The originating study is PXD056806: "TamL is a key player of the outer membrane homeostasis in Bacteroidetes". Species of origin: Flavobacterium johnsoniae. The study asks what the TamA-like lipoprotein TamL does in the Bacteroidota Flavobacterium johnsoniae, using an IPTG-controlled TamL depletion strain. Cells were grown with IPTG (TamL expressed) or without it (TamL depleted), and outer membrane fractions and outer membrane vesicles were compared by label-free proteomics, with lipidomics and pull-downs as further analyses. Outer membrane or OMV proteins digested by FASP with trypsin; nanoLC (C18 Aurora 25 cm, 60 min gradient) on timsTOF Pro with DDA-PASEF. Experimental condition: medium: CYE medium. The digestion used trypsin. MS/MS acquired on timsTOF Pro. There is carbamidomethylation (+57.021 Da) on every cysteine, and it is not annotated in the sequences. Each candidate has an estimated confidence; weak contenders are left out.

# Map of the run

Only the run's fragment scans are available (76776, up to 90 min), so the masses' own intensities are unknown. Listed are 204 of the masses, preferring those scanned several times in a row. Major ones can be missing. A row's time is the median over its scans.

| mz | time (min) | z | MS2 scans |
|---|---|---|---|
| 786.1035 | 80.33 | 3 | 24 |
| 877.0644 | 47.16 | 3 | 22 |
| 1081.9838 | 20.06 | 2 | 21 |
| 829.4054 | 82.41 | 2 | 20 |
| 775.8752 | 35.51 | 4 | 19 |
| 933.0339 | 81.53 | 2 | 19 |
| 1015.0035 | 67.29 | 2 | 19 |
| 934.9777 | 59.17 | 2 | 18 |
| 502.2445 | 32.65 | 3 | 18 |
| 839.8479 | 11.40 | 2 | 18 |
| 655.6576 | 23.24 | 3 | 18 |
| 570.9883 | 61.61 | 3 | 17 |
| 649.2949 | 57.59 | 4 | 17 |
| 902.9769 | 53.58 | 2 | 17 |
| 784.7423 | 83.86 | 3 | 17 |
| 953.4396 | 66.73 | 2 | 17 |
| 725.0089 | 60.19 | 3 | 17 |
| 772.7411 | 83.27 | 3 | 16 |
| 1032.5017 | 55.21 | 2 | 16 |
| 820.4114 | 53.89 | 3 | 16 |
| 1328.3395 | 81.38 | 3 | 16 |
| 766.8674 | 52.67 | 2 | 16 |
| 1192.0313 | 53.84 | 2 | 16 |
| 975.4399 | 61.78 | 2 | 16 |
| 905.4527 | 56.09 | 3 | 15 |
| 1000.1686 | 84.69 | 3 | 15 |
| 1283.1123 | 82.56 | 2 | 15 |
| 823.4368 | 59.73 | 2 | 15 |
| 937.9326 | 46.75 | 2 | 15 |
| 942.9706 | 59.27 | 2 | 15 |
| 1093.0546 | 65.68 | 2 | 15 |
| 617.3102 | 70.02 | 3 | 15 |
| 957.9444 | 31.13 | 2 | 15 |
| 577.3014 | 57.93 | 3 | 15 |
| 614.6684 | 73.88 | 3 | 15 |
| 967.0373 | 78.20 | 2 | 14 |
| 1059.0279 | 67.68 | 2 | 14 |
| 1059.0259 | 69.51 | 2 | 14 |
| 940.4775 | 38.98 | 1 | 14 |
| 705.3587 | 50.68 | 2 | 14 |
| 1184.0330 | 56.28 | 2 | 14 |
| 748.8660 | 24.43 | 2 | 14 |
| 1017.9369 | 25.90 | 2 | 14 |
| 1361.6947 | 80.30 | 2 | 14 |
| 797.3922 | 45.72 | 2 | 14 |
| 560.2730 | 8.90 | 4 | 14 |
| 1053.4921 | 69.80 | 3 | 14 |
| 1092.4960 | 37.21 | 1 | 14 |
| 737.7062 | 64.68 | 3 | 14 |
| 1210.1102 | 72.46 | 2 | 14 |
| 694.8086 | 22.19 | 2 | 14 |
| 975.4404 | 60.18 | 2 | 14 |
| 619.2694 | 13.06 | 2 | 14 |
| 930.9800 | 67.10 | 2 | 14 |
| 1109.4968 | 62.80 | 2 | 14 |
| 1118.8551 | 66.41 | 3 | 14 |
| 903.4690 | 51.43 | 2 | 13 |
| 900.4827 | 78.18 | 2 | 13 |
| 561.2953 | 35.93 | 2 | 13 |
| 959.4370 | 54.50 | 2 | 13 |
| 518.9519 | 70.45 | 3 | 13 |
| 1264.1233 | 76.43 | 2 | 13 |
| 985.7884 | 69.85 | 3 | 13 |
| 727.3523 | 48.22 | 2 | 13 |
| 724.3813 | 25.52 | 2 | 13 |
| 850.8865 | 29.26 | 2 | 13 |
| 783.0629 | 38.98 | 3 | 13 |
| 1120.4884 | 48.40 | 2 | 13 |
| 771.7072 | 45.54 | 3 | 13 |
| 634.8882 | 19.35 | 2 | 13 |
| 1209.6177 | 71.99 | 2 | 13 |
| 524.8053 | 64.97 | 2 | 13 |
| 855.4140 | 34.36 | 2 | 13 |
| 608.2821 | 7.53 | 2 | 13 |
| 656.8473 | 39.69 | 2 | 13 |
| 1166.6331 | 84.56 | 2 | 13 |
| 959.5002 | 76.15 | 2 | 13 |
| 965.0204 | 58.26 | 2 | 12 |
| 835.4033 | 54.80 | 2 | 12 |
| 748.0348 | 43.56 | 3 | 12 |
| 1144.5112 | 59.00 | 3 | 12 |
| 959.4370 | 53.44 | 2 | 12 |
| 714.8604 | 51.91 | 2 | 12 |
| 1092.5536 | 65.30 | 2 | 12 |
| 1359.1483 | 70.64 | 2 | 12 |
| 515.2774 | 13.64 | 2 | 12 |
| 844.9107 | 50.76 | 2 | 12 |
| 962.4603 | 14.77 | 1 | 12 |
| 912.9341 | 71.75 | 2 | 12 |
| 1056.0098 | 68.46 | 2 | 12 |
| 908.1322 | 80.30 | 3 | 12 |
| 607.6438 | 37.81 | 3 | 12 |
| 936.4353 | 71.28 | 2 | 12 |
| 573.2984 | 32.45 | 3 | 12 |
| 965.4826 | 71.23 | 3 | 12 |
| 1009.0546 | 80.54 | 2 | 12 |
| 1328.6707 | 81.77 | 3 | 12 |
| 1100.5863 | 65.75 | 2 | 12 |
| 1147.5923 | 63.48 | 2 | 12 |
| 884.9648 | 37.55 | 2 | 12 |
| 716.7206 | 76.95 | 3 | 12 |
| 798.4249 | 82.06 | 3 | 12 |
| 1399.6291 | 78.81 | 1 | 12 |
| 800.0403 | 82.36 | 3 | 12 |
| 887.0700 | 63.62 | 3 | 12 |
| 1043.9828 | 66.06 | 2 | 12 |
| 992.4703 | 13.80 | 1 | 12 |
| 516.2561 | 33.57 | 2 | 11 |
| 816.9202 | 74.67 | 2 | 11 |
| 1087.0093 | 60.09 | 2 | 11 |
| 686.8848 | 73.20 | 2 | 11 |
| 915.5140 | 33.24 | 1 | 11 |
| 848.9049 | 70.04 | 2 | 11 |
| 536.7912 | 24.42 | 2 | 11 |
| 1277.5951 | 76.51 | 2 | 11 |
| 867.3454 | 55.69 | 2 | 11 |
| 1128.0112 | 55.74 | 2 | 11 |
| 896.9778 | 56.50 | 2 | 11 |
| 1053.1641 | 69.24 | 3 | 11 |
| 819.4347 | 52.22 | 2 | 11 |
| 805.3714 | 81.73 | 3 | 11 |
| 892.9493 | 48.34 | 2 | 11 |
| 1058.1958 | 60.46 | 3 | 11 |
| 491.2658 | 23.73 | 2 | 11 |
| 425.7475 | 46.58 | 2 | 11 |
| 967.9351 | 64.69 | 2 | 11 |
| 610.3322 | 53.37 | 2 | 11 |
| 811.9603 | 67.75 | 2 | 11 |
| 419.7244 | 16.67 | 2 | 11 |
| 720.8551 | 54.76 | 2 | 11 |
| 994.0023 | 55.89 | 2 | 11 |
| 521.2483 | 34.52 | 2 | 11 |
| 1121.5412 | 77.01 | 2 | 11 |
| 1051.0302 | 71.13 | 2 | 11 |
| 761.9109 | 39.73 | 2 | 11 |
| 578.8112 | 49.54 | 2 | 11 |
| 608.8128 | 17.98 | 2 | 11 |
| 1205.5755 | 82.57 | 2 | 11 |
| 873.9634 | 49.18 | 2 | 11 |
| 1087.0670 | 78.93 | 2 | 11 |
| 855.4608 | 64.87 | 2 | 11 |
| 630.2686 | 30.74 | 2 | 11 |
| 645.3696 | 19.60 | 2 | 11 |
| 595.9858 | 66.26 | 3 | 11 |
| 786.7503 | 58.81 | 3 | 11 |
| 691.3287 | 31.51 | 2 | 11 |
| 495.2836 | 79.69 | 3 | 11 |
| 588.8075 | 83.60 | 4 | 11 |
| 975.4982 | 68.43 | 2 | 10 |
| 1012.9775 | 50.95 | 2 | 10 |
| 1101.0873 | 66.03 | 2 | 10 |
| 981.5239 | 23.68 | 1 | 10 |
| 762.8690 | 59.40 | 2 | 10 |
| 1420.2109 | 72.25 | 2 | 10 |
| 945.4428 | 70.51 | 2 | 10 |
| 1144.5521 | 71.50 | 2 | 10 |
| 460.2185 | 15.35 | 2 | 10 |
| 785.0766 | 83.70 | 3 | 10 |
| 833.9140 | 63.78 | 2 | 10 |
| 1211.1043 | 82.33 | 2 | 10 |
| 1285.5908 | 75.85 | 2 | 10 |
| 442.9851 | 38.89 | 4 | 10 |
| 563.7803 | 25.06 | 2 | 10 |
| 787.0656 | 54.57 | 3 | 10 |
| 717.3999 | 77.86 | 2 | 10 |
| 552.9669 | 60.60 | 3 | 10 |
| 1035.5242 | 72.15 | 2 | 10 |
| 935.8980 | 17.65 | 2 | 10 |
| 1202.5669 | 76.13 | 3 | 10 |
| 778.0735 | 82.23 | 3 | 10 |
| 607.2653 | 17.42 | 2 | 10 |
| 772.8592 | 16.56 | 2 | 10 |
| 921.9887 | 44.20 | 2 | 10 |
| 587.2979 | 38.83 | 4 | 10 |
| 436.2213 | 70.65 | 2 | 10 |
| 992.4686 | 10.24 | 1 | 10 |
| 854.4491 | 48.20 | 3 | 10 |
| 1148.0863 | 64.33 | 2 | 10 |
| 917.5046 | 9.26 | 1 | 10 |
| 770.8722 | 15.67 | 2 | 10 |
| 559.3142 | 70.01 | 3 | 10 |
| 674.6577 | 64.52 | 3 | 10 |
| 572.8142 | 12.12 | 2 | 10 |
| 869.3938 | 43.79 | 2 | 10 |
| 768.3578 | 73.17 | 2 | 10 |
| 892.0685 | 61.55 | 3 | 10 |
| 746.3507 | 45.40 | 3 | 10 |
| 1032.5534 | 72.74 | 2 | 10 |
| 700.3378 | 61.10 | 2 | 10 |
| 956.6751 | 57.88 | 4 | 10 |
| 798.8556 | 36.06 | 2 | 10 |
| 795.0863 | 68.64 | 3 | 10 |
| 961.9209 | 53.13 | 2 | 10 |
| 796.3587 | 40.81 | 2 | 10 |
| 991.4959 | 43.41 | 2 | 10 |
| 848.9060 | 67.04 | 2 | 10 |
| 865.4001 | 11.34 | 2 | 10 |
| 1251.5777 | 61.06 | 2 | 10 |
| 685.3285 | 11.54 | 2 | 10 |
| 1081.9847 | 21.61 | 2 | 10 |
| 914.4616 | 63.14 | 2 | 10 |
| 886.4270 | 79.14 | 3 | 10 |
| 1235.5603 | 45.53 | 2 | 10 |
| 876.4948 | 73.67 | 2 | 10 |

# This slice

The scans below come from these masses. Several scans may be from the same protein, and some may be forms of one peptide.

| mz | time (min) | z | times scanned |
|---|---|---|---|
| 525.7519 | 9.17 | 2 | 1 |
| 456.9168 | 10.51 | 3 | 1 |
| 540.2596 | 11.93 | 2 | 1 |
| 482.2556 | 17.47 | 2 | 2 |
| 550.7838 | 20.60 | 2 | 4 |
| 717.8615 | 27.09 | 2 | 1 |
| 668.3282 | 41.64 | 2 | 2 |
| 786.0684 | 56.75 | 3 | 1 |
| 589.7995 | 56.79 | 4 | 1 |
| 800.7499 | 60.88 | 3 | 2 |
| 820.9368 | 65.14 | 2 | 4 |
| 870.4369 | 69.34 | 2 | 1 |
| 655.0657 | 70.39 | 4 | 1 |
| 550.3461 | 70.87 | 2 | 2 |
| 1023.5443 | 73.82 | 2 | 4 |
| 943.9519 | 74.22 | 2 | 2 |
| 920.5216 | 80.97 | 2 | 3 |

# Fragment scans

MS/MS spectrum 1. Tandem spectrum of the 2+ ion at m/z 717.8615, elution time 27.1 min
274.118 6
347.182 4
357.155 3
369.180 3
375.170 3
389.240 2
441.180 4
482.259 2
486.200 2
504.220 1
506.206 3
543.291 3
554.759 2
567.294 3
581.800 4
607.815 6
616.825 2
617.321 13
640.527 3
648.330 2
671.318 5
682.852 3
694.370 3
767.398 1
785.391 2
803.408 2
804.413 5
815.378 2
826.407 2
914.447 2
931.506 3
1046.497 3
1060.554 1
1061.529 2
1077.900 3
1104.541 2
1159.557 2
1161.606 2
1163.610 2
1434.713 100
Peak labels:
1434.713 parent
607.815 y11-H2O++
274.118 b3
671.318 b7-H2O
931.506 y8
357.155 b4-H2O
1046.497 b10
375.170 b4
389.240 y3
616.825 y11++
785.391 y7-H2O
1161.606 y10
1159.557 b11
486.200 b5-H2O
803.408 y7
504.220 b5
1060.554 y9
Proposed sequence: AMATEKGVEELEK
Match probability: 99%
From: Transcriptional regulator, TetR family (SAMN05444388_101685, A0A1M5H387)

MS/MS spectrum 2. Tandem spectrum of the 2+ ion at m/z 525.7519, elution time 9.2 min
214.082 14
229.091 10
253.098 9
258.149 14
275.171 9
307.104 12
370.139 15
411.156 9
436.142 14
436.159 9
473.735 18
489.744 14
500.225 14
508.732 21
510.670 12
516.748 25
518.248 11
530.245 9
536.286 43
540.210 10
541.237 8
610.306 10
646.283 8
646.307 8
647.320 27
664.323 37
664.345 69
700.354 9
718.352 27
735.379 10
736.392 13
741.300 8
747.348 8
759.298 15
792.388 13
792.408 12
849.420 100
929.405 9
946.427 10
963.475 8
Peak labels:
849.420 y9
664.345 y6
536.286 y5
718.352 y7-NH3
647.320 y6-NH3
516.748 parent-H2O++
759.298 b8-NH3
370.139 b5-NH3
258.149 y3-NH3
792.408 y8
735.379 y7
946.427 y10-NH3
275.171 y3
963.475 y10
Proposed sequence: SNGGAQFNAGK
Match probability: 99%
From: Fructose-bisphosphate aldolase (SAMN05444388_101478, A0A1M6QUP5)

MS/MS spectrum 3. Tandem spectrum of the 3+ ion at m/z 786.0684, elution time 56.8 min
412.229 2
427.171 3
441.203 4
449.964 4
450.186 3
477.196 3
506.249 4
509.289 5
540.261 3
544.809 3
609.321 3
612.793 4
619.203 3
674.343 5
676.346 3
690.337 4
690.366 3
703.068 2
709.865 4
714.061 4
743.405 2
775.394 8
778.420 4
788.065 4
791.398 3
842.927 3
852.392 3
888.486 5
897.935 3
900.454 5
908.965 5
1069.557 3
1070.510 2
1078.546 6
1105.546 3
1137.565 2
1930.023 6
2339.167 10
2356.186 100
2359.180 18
Peak labels:
2356.186 parent
775.394 y7
1930.023 y17
888.486 y8
900.454 y16-NH3++
908.965 y16++
674.343 y6
506.249 b9++
441.203 b8-NH3++
540.261 b5
427.171 b4
791.398 b14++
1105.546 b20++
Proposed sequence: AMSHIQETIEEAKLTAQQEAK
Match probability: 90%
From: Ribonuclease Y (rny, A5FNQ7)

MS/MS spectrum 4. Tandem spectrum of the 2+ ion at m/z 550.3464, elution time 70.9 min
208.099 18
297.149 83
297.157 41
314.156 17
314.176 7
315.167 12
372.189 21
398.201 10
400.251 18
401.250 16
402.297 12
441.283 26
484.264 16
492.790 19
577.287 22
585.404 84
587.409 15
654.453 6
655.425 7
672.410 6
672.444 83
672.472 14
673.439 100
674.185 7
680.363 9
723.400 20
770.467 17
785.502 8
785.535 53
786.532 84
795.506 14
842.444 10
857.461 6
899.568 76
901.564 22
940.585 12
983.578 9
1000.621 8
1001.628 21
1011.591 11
Peak labels:
585.404 y5
672.444 y6
899.568 y8
785.535 y7
297.157 b3-H2O
441.283 y8-H2O++
315.167 b3
983.578 y9-NH3
1000.621 y9
655.425 y6-NH3
Proposed sequence: VTNISAILLR
Match probability: 99%
From: UDP-glucose 4-epimerase (Fjoh_1728, A5FJ52)

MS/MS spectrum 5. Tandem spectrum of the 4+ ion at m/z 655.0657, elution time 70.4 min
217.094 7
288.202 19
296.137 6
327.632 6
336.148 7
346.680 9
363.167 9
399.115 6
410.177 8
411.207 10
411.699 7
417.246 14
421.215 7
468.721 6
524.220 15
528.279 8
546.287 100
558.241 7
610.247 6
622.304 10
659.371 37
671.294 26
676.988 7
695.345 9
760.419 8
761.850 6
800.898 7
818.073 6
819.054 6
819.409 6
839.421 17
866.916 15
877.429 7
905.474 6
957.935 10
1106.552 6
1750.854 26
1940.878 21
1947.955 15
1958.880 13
Peak labels:
546.287 y4
659.371 y5
1750.854 y16
671.294 b6
1940.878 b19-H2O
288.202 y2
866.916 y16-H2O++
417.246 y3
1958.880 b19
363.167 b3
695.345 y13++
528.279 y4-H2O
760.419 y6
410.177 internal-NTGH
336.148 b6++
296.137 internal-TGH
327.632 b6-NH3++
Proposed sequence: FNTGHNPVDFVFHGGSGSTLEEIR
Match probability: 90%
From: Fructose-bisphosphate aldolase (SAMN05444388_101478, A0A1M6QUP5)

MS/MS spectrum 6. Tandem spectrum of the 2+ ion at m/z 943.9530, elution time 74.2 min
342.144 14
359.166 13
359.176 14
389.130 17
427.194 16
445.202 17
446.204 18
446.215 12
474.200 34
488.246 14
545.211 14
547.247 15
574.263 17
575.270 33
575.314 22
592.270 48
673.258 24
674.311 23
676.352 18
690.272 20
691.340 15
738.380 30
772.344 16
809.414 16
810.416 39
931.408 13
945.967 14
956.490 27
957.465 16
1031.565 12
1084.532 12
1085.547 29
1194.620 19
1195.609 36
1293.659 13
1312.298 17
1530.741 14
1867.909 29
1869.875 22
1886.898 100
Peak labels:
1886.898 parent
474.200 b4
738.380 y6
956.490 y8
673.258 b6-NH3
575.314 y5
690.272 b6
446.204 a4
809.414 y7
359.176 b3
342.144 b3-NH3
931.408 b8
1084.532 y9
Proposed sequence: MNIDTDLQFAYTEGIR
Match probability: 99%
From: Fructose-bisphosphate aldolase (SAMN05444388_101478, A0A1M6QUP5)

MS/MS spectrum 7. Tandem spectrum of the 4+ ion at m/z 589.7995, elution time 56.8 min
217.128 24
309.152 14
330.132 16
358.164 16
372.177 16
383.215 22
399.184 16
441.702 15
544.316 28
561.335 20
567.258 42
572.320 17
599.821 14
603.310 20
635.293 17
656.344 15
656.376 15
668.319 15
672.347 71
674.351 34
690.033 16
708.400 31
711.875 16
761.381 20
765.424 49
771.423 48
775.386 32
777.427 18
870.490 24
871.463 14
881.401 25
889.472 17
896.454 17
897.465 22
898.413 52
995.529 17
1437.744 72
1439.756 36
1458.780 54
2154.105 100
Peak labels:
2154.105 y19
1458.780 y13
898.413 b8
674.351 y6
603.310 y5
635.293 b11++
399.184 b7++
330.132 internal-EEA
372.177 internal-IEE
668.319 b6
599.821 y11-H2O++
Proposed sequence: AMSHIQETIEEAKLTAQQEAK
Match probability: 90%
From: Ribonuclease Y (rny, A5FNQ7)

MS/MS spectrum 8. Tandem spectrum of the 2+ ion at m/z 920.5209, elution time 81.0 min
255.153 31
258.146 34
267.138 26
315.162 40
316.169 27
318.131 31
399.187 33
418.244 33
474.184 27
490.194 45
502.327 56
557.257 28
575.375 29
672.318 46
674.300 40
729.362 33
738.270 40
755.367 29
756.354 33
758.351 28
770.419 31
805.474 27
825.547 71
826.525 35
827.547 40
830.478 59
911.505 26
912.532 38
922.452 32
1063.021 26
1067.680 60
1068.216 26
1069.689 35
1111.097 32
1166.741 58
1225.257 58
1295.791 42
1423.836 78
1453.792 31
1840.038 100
Peak labels:
1840.038 parent
1423.836 y12
825.547 y7
1067.680 y9
1166.741 y10
502.327 y4
1295.791 y11
674.300 b6
258.146 y2-H2O
399.187 b4-H2O
756.354 b7-NH3
318.131 b3
755.367 b7-H2O
805.474 y14++
911.505 parent-H2O++
Proposed sequence: TESVQEVELPLLLIEK
Match probability: 99%
From: Candidate alpha glycosidase Glycoside hydrolase family 13 (Fjoh_1398, A5FK35)

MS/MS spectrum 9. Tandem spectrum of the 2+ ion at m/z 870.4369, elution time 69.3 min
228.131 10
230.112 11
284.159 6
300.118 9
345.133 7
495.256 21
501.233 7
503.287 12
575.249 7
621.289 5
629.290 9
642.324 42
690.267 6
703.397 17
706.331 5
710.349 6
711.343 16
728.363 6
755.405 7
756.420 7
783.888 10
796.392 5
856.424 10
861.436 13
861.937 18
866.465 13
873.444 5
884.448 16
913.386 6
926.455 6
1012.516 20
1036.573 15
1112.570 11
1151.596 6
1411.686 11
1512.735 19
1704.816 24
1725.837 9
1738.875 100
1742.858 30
Peak labels:
642.324 y5
495.256 y4
1012.516 y8
1512.735 y13
861.937 parent-NH3++
884.448 y7
711.343 b8-NH3
861.436 parent-H2O++
230.112 internal-ATG
1411.686 y12
856.424 b9
228.131 b3
783.888 y14-NH3++
629.290 b7
501.233 b6
755.405 y6
728.363 b8
710.349 b8-H2O
Proposed sequence: GVATGDQVQEIFNYAK
Match probability: 99%
From: Fructose-bisphosphate aldolase (SAMN05444388_101478, A0A1M6QUP5)

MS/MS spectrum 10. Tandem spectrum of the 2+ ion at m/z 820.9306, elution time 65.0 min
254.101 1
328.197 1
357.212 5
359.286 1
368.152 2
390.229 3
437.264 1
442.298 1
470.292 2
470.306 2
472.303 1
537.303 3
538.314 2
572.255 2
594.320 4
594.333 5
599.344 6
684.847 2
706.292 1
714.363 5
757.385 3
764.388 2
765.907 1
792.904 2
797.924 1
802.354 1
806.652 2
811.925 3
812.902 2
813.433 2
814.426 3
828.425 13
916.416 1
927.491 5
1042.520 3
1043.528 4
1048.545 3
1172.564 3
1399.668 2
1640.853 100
Peak labels:
1640.853 parent
828.425 y8
599.344 b5
714.363 b6
927.491 y9
357.212 b3
594.320 y6
811.925 parent-H2O++
537.303 y5
390.229 y4
1042.520 y10
757.385 y7
1399.668 y13
470.292 b4
813.433 b7
764.388 y14++
442.298 a4
Proposed sequence: LKDLEDVAYGFSGVK
Match probability: 99%
From: Ribonuclease Y (rny, A5FNQ7)

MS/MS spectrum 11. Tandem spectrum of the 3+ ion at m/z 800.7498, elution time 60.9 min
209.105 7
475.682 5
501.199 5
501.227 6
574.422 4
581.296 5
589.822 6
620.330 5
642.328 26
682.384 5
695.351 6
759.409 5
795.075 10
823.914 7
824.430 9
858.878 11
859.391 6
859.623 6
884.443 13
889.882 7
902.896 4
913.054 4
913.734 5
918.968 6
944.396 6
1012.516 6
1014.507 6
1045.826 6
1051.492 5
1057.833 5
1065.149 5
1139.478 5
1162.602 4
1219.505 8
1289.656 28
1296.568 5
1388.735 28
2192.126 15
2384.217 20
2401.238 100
Compared with scan 9, this peptide measures about 660.37 Da heavier. Shared peaks include scan 9's y5, y7 and y8. Moved by the same mass: scan 9's b7 to 1289.656 (b13 here), b8 to 1388.735 (b14 here).
Peak labels:
1388.735 b14
1289.656 b13
642.328 y5
2192.126 y20
884.443 y7
795.075 parent-NH3+++
209.105 b2
918.968 y17++
1012.516 y8
620.330 y10++
581.296 b12++
Proposed sequence: AHNIKPGVATGDQVQEIFNYAK
Match probability: 90%
From: Fructose-bisphosphate aldolase (SAMN05444388_101478, A0A1M6QUP5)

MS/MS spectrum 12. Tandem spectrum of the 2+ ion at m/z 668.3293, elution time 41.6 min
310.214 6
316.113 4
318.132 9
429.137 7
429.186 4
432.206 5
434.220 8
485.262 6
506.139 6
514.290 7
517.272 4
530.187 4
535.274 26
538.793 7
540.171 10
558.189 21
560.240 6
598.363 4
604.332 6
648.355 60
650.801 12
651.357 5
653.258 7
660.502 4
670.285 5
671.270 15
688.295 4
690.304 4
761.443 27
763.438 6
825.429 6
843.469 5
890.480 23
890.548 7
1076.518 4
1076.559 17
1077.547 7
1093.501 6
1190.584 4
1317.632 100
Peak labels:
648.355 y6
761.443 y7
535.274 y5
890.480 y8
558.189 b5-NH3
1076.559 y10
671.270 b6-NH3
434.220 y4
429.137 b4-NH3
485.262 internal-EEII
670.285 b6-H2O
316.113 internal-GEE
517.272 y5-H2O
1190.584 y11-NH3
688.295 b6
Proposed sequence: QMGEEIITDTAK
Match probability: 99%
From: UDP-glucose 4-epimerase (Fjoh_1728, A5FJ52)

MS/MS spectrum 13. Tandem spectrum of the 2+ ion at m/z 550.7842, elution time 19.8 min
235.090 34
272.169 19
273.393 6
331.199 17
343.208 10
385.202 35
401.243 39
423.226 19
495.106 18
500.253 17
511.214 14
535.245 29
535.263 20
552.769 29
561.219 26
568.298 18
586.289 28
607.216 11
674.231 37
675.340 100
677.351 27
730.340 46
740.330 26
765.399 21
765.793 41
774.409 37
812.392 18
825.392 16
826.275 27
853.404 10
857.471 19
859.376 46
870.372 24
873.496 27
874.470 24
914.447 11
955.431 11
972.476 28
Peak labels:
859.376 y7
730.340 y6
586.289 y4
972.476 y8
423.226 y3
955.431 y8-NH3
Proposed sequence: KIESGYFEK
Match probability: 99%
From: Candidate alpha glycosidase Glycoside hydrolase family 13 (Fjoh_1398, A5FK35)

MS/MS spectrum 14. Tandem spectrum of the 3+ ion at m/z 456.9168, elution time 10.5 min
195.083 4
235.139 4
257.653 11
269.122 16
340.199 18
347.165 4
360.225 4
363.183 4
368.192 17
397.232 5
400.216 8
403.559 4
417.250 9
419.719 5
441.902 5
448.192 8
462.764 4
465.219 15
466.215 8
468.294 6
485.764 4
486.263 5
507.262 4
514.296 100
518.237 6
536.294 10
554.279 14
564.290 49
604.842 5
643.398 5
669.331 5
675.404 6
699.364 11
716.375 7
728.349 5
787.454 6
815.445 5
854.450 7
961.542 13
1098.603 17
Peak labels:
514.296 y5
564.290 b6
368.192 internal-PGNV
1098.603 y10
269.122 internal-PGN
465.219 b5
961.542 y9
257.653 y5++
536.294 a6
417.250 y4
448.192 b5-NH3
400.216 y4-NH3
419.719 b8-NH3++
360.225 y3
Proposed sequence: GNVHGVYKPGNVK
Match probability: 99%
From: Fructose-bisphosphate aldolase (SAMN05444388_101478, A0A1M6QUP5)

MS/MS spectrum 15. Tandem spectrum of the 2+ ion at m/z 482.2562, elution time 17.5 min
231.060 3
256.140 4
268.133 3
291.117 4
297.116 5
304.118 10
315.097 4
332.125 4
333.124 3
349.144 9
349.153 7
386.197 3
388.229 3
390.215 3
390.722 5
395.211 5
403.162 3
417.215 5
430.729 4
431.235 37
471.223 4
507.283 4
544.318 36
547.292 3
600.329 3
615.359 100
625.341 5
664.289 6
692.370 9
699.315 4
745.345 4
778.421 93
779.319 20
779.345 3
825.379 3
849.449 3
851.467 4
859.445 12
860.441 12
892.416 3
Peak labels:
615.359 y6
778.421 y7
431.235 y4
544.318 y5
349.153 b3
332.125 b3-NH3
849.449 y8
403.162 b4-NH3
Proposed sequence: NAYAIQAGR
Match probability: 99%
From: Ribonuclease Y (rny, A5FNQ7)

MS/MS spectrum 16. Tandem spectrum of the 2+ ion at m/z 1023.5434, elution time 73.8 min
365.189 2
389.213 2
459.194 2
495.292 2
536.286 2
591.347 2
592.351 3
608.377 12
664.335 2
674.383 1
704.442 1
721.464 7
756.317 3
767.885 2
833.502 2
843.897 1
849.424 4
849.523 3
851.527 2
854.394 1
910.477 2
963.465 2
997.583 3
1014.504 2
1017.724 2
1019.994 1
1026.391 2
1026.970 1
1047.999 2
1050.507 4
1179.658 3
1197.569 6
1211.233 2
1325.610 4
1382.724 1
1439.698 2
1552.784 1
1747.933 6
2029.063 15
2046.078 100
Compared with scan 2, this peptide measures about 995.58 Da heavier. The peaks in common include scan 2's y5, y6, y9 and y10.
Peak labels:
2046.078 parent
608.377 b6
721.464 b7
1747.933 y17
1197.569 y12
1325.610 y13
849.424 y9
1050.507 y11
849.523 b8
1179.658 b11-H2O
963.465 y10
495.292 b5
389.213 y4
767.885 y15-NH3++
591.347 b6-NH3
664.335 y6
536.286 y5
704.442 b7-NH3
1382.724 b14
Proposed sequence: LNAPVIIQFSNGGAQFNAGK
Match probability: 99%
From: Fructose-bisphosphate aldolase (SAMN05444388_101478, A0A1M6QUP5)

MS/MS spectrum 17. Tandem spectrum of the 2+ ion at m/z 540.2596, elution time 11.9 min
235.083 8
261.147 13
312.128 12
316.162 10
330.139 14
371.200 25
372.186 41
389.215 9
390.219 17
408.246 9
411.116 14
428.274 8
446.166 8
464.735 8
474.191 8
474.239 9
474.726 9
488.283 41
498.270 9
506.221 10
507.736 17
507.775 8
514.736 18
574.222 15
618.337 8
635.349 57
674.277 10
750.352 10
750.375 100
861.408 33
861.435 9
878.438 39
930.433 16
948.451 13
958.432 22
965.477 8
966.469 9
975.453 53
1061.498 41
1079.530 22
Peak labels:
750.375 y6
635.349 y5
488.283 y4
372.186 y3-NH3
878.438 y7
861.408 y7-NH3
574.222 b5-H2O
330.139 b3
948.451 y8-NH3
312.128 b3-H2O
674.277 b6-NH3
389.215 y3
474.726 y8-NH3++
474.239 y8-H2O++
965.477 y8
Proposed sequence: NSQDFVQNK
Match probability: 99%
From: Fructose-bisphosphate aldolase (SAMN05444388_101478, A0A1M6QUP5)

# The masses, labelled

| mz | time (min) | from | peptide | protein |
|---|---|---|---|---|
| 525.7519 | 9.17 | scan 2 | SNGGAQFNAGK | Fructose-bisphosphate aldolase (A0A1M6QUP5) |
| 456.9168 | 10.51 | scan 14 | GNVHGVYKPGNVK | Fructose-bisphosphate aldolase (A0A1M6QUP5) |
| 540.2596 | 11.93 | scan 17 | NSQDFVQNK | Fructose-bisphosphate aldolase (A0A1M6QUP5) |
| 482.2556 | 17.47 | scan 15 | NAYAIQAGR | rny |
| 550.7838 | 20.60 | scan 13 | KIESGYFEK | Candidate alpha glycosidase Glycoside hydrolase family 13 (A5FK35) |
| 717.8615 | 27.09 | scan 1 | AMATEKGVEELEK | Transcriptional regulator, TetR family (A0A1M5H387) |
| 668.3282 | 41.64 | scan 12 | QMGEEIITDTAK | UDP-glucose 4-epimerase (A5FJ52) |
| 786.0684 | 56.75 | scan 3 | AMSHIQETIEEAKLTAQQEAK | rny |
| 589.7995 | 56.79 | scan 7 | AMSHIQETIEEAKLTAQQEAK | rny |
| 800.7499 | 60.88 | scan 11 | AHNIKPGVATGDQVQEIFNYAK | Fructose-bisphosphate aldolase (A0A1M6QUP5) |
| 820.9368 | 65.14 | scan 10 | LKDLEDVAYGFSGVK | rny |
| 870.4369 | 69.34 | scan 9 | GVATGDQVQEIFNYAK | Fructose-bisphosphate aldolase (A0A1M6QUP5) |
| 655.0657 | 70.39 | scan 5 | FNTGHNPVDFVFHGGSGSTLEEIR | Fructose-bisphosphate aldolase (A0A1M6QUP5) |
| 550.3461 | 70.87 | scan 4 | VTNISAILLR | UDP-glucose 4-epimerase (A5FJ52) |
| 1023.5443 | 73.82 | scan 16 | LNAPVIIQFSNGGAQFNAGK | Fructose-bisphosphate aldolase (A0A1M6QUP5) |
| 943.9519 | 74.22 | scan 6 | MNIDTDLQFAYTEGIR | Fructose-bisphosphate aldolase (A0A1M6QUP5) |
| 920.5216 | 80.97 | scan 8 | TESVQEVELPLLLIEK | Candidate alpha glycosidase Glycoside hydrolase family 13 (A5FK35) |

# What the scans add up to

- Scans 2, 5, 6, 9, 11, 14, 16 and 17: 8 peptides of Fructose-bisphosphate aldolase (SAMN05444388_101478, A0A1M6QUP5). These scans cover residues 2-23, 50-69, 220-232, 240-272 and 282-297 of its 355 residues.
- Scans 3, 7, 10 and 15: 3 peptides of Ribonuclease Y (rny, A5FNQ7). These scans cover residues 170-190 and 444-467 of its 519 residues.
- Scans 4 and 12: 2 peptides of UDP-glucose 4-epimerase (Fjoh_1728, A5FJ52). These scans cover residues 155-176 of its 338 residues.
- Scans 8 and 13: 2 peptides of Candidate alpha glycosidase Glycoside hydrolase family 13 (Fjoh_1398, A5FK35). These scans cover residues 83-91 and 207-222 of its 553 residues.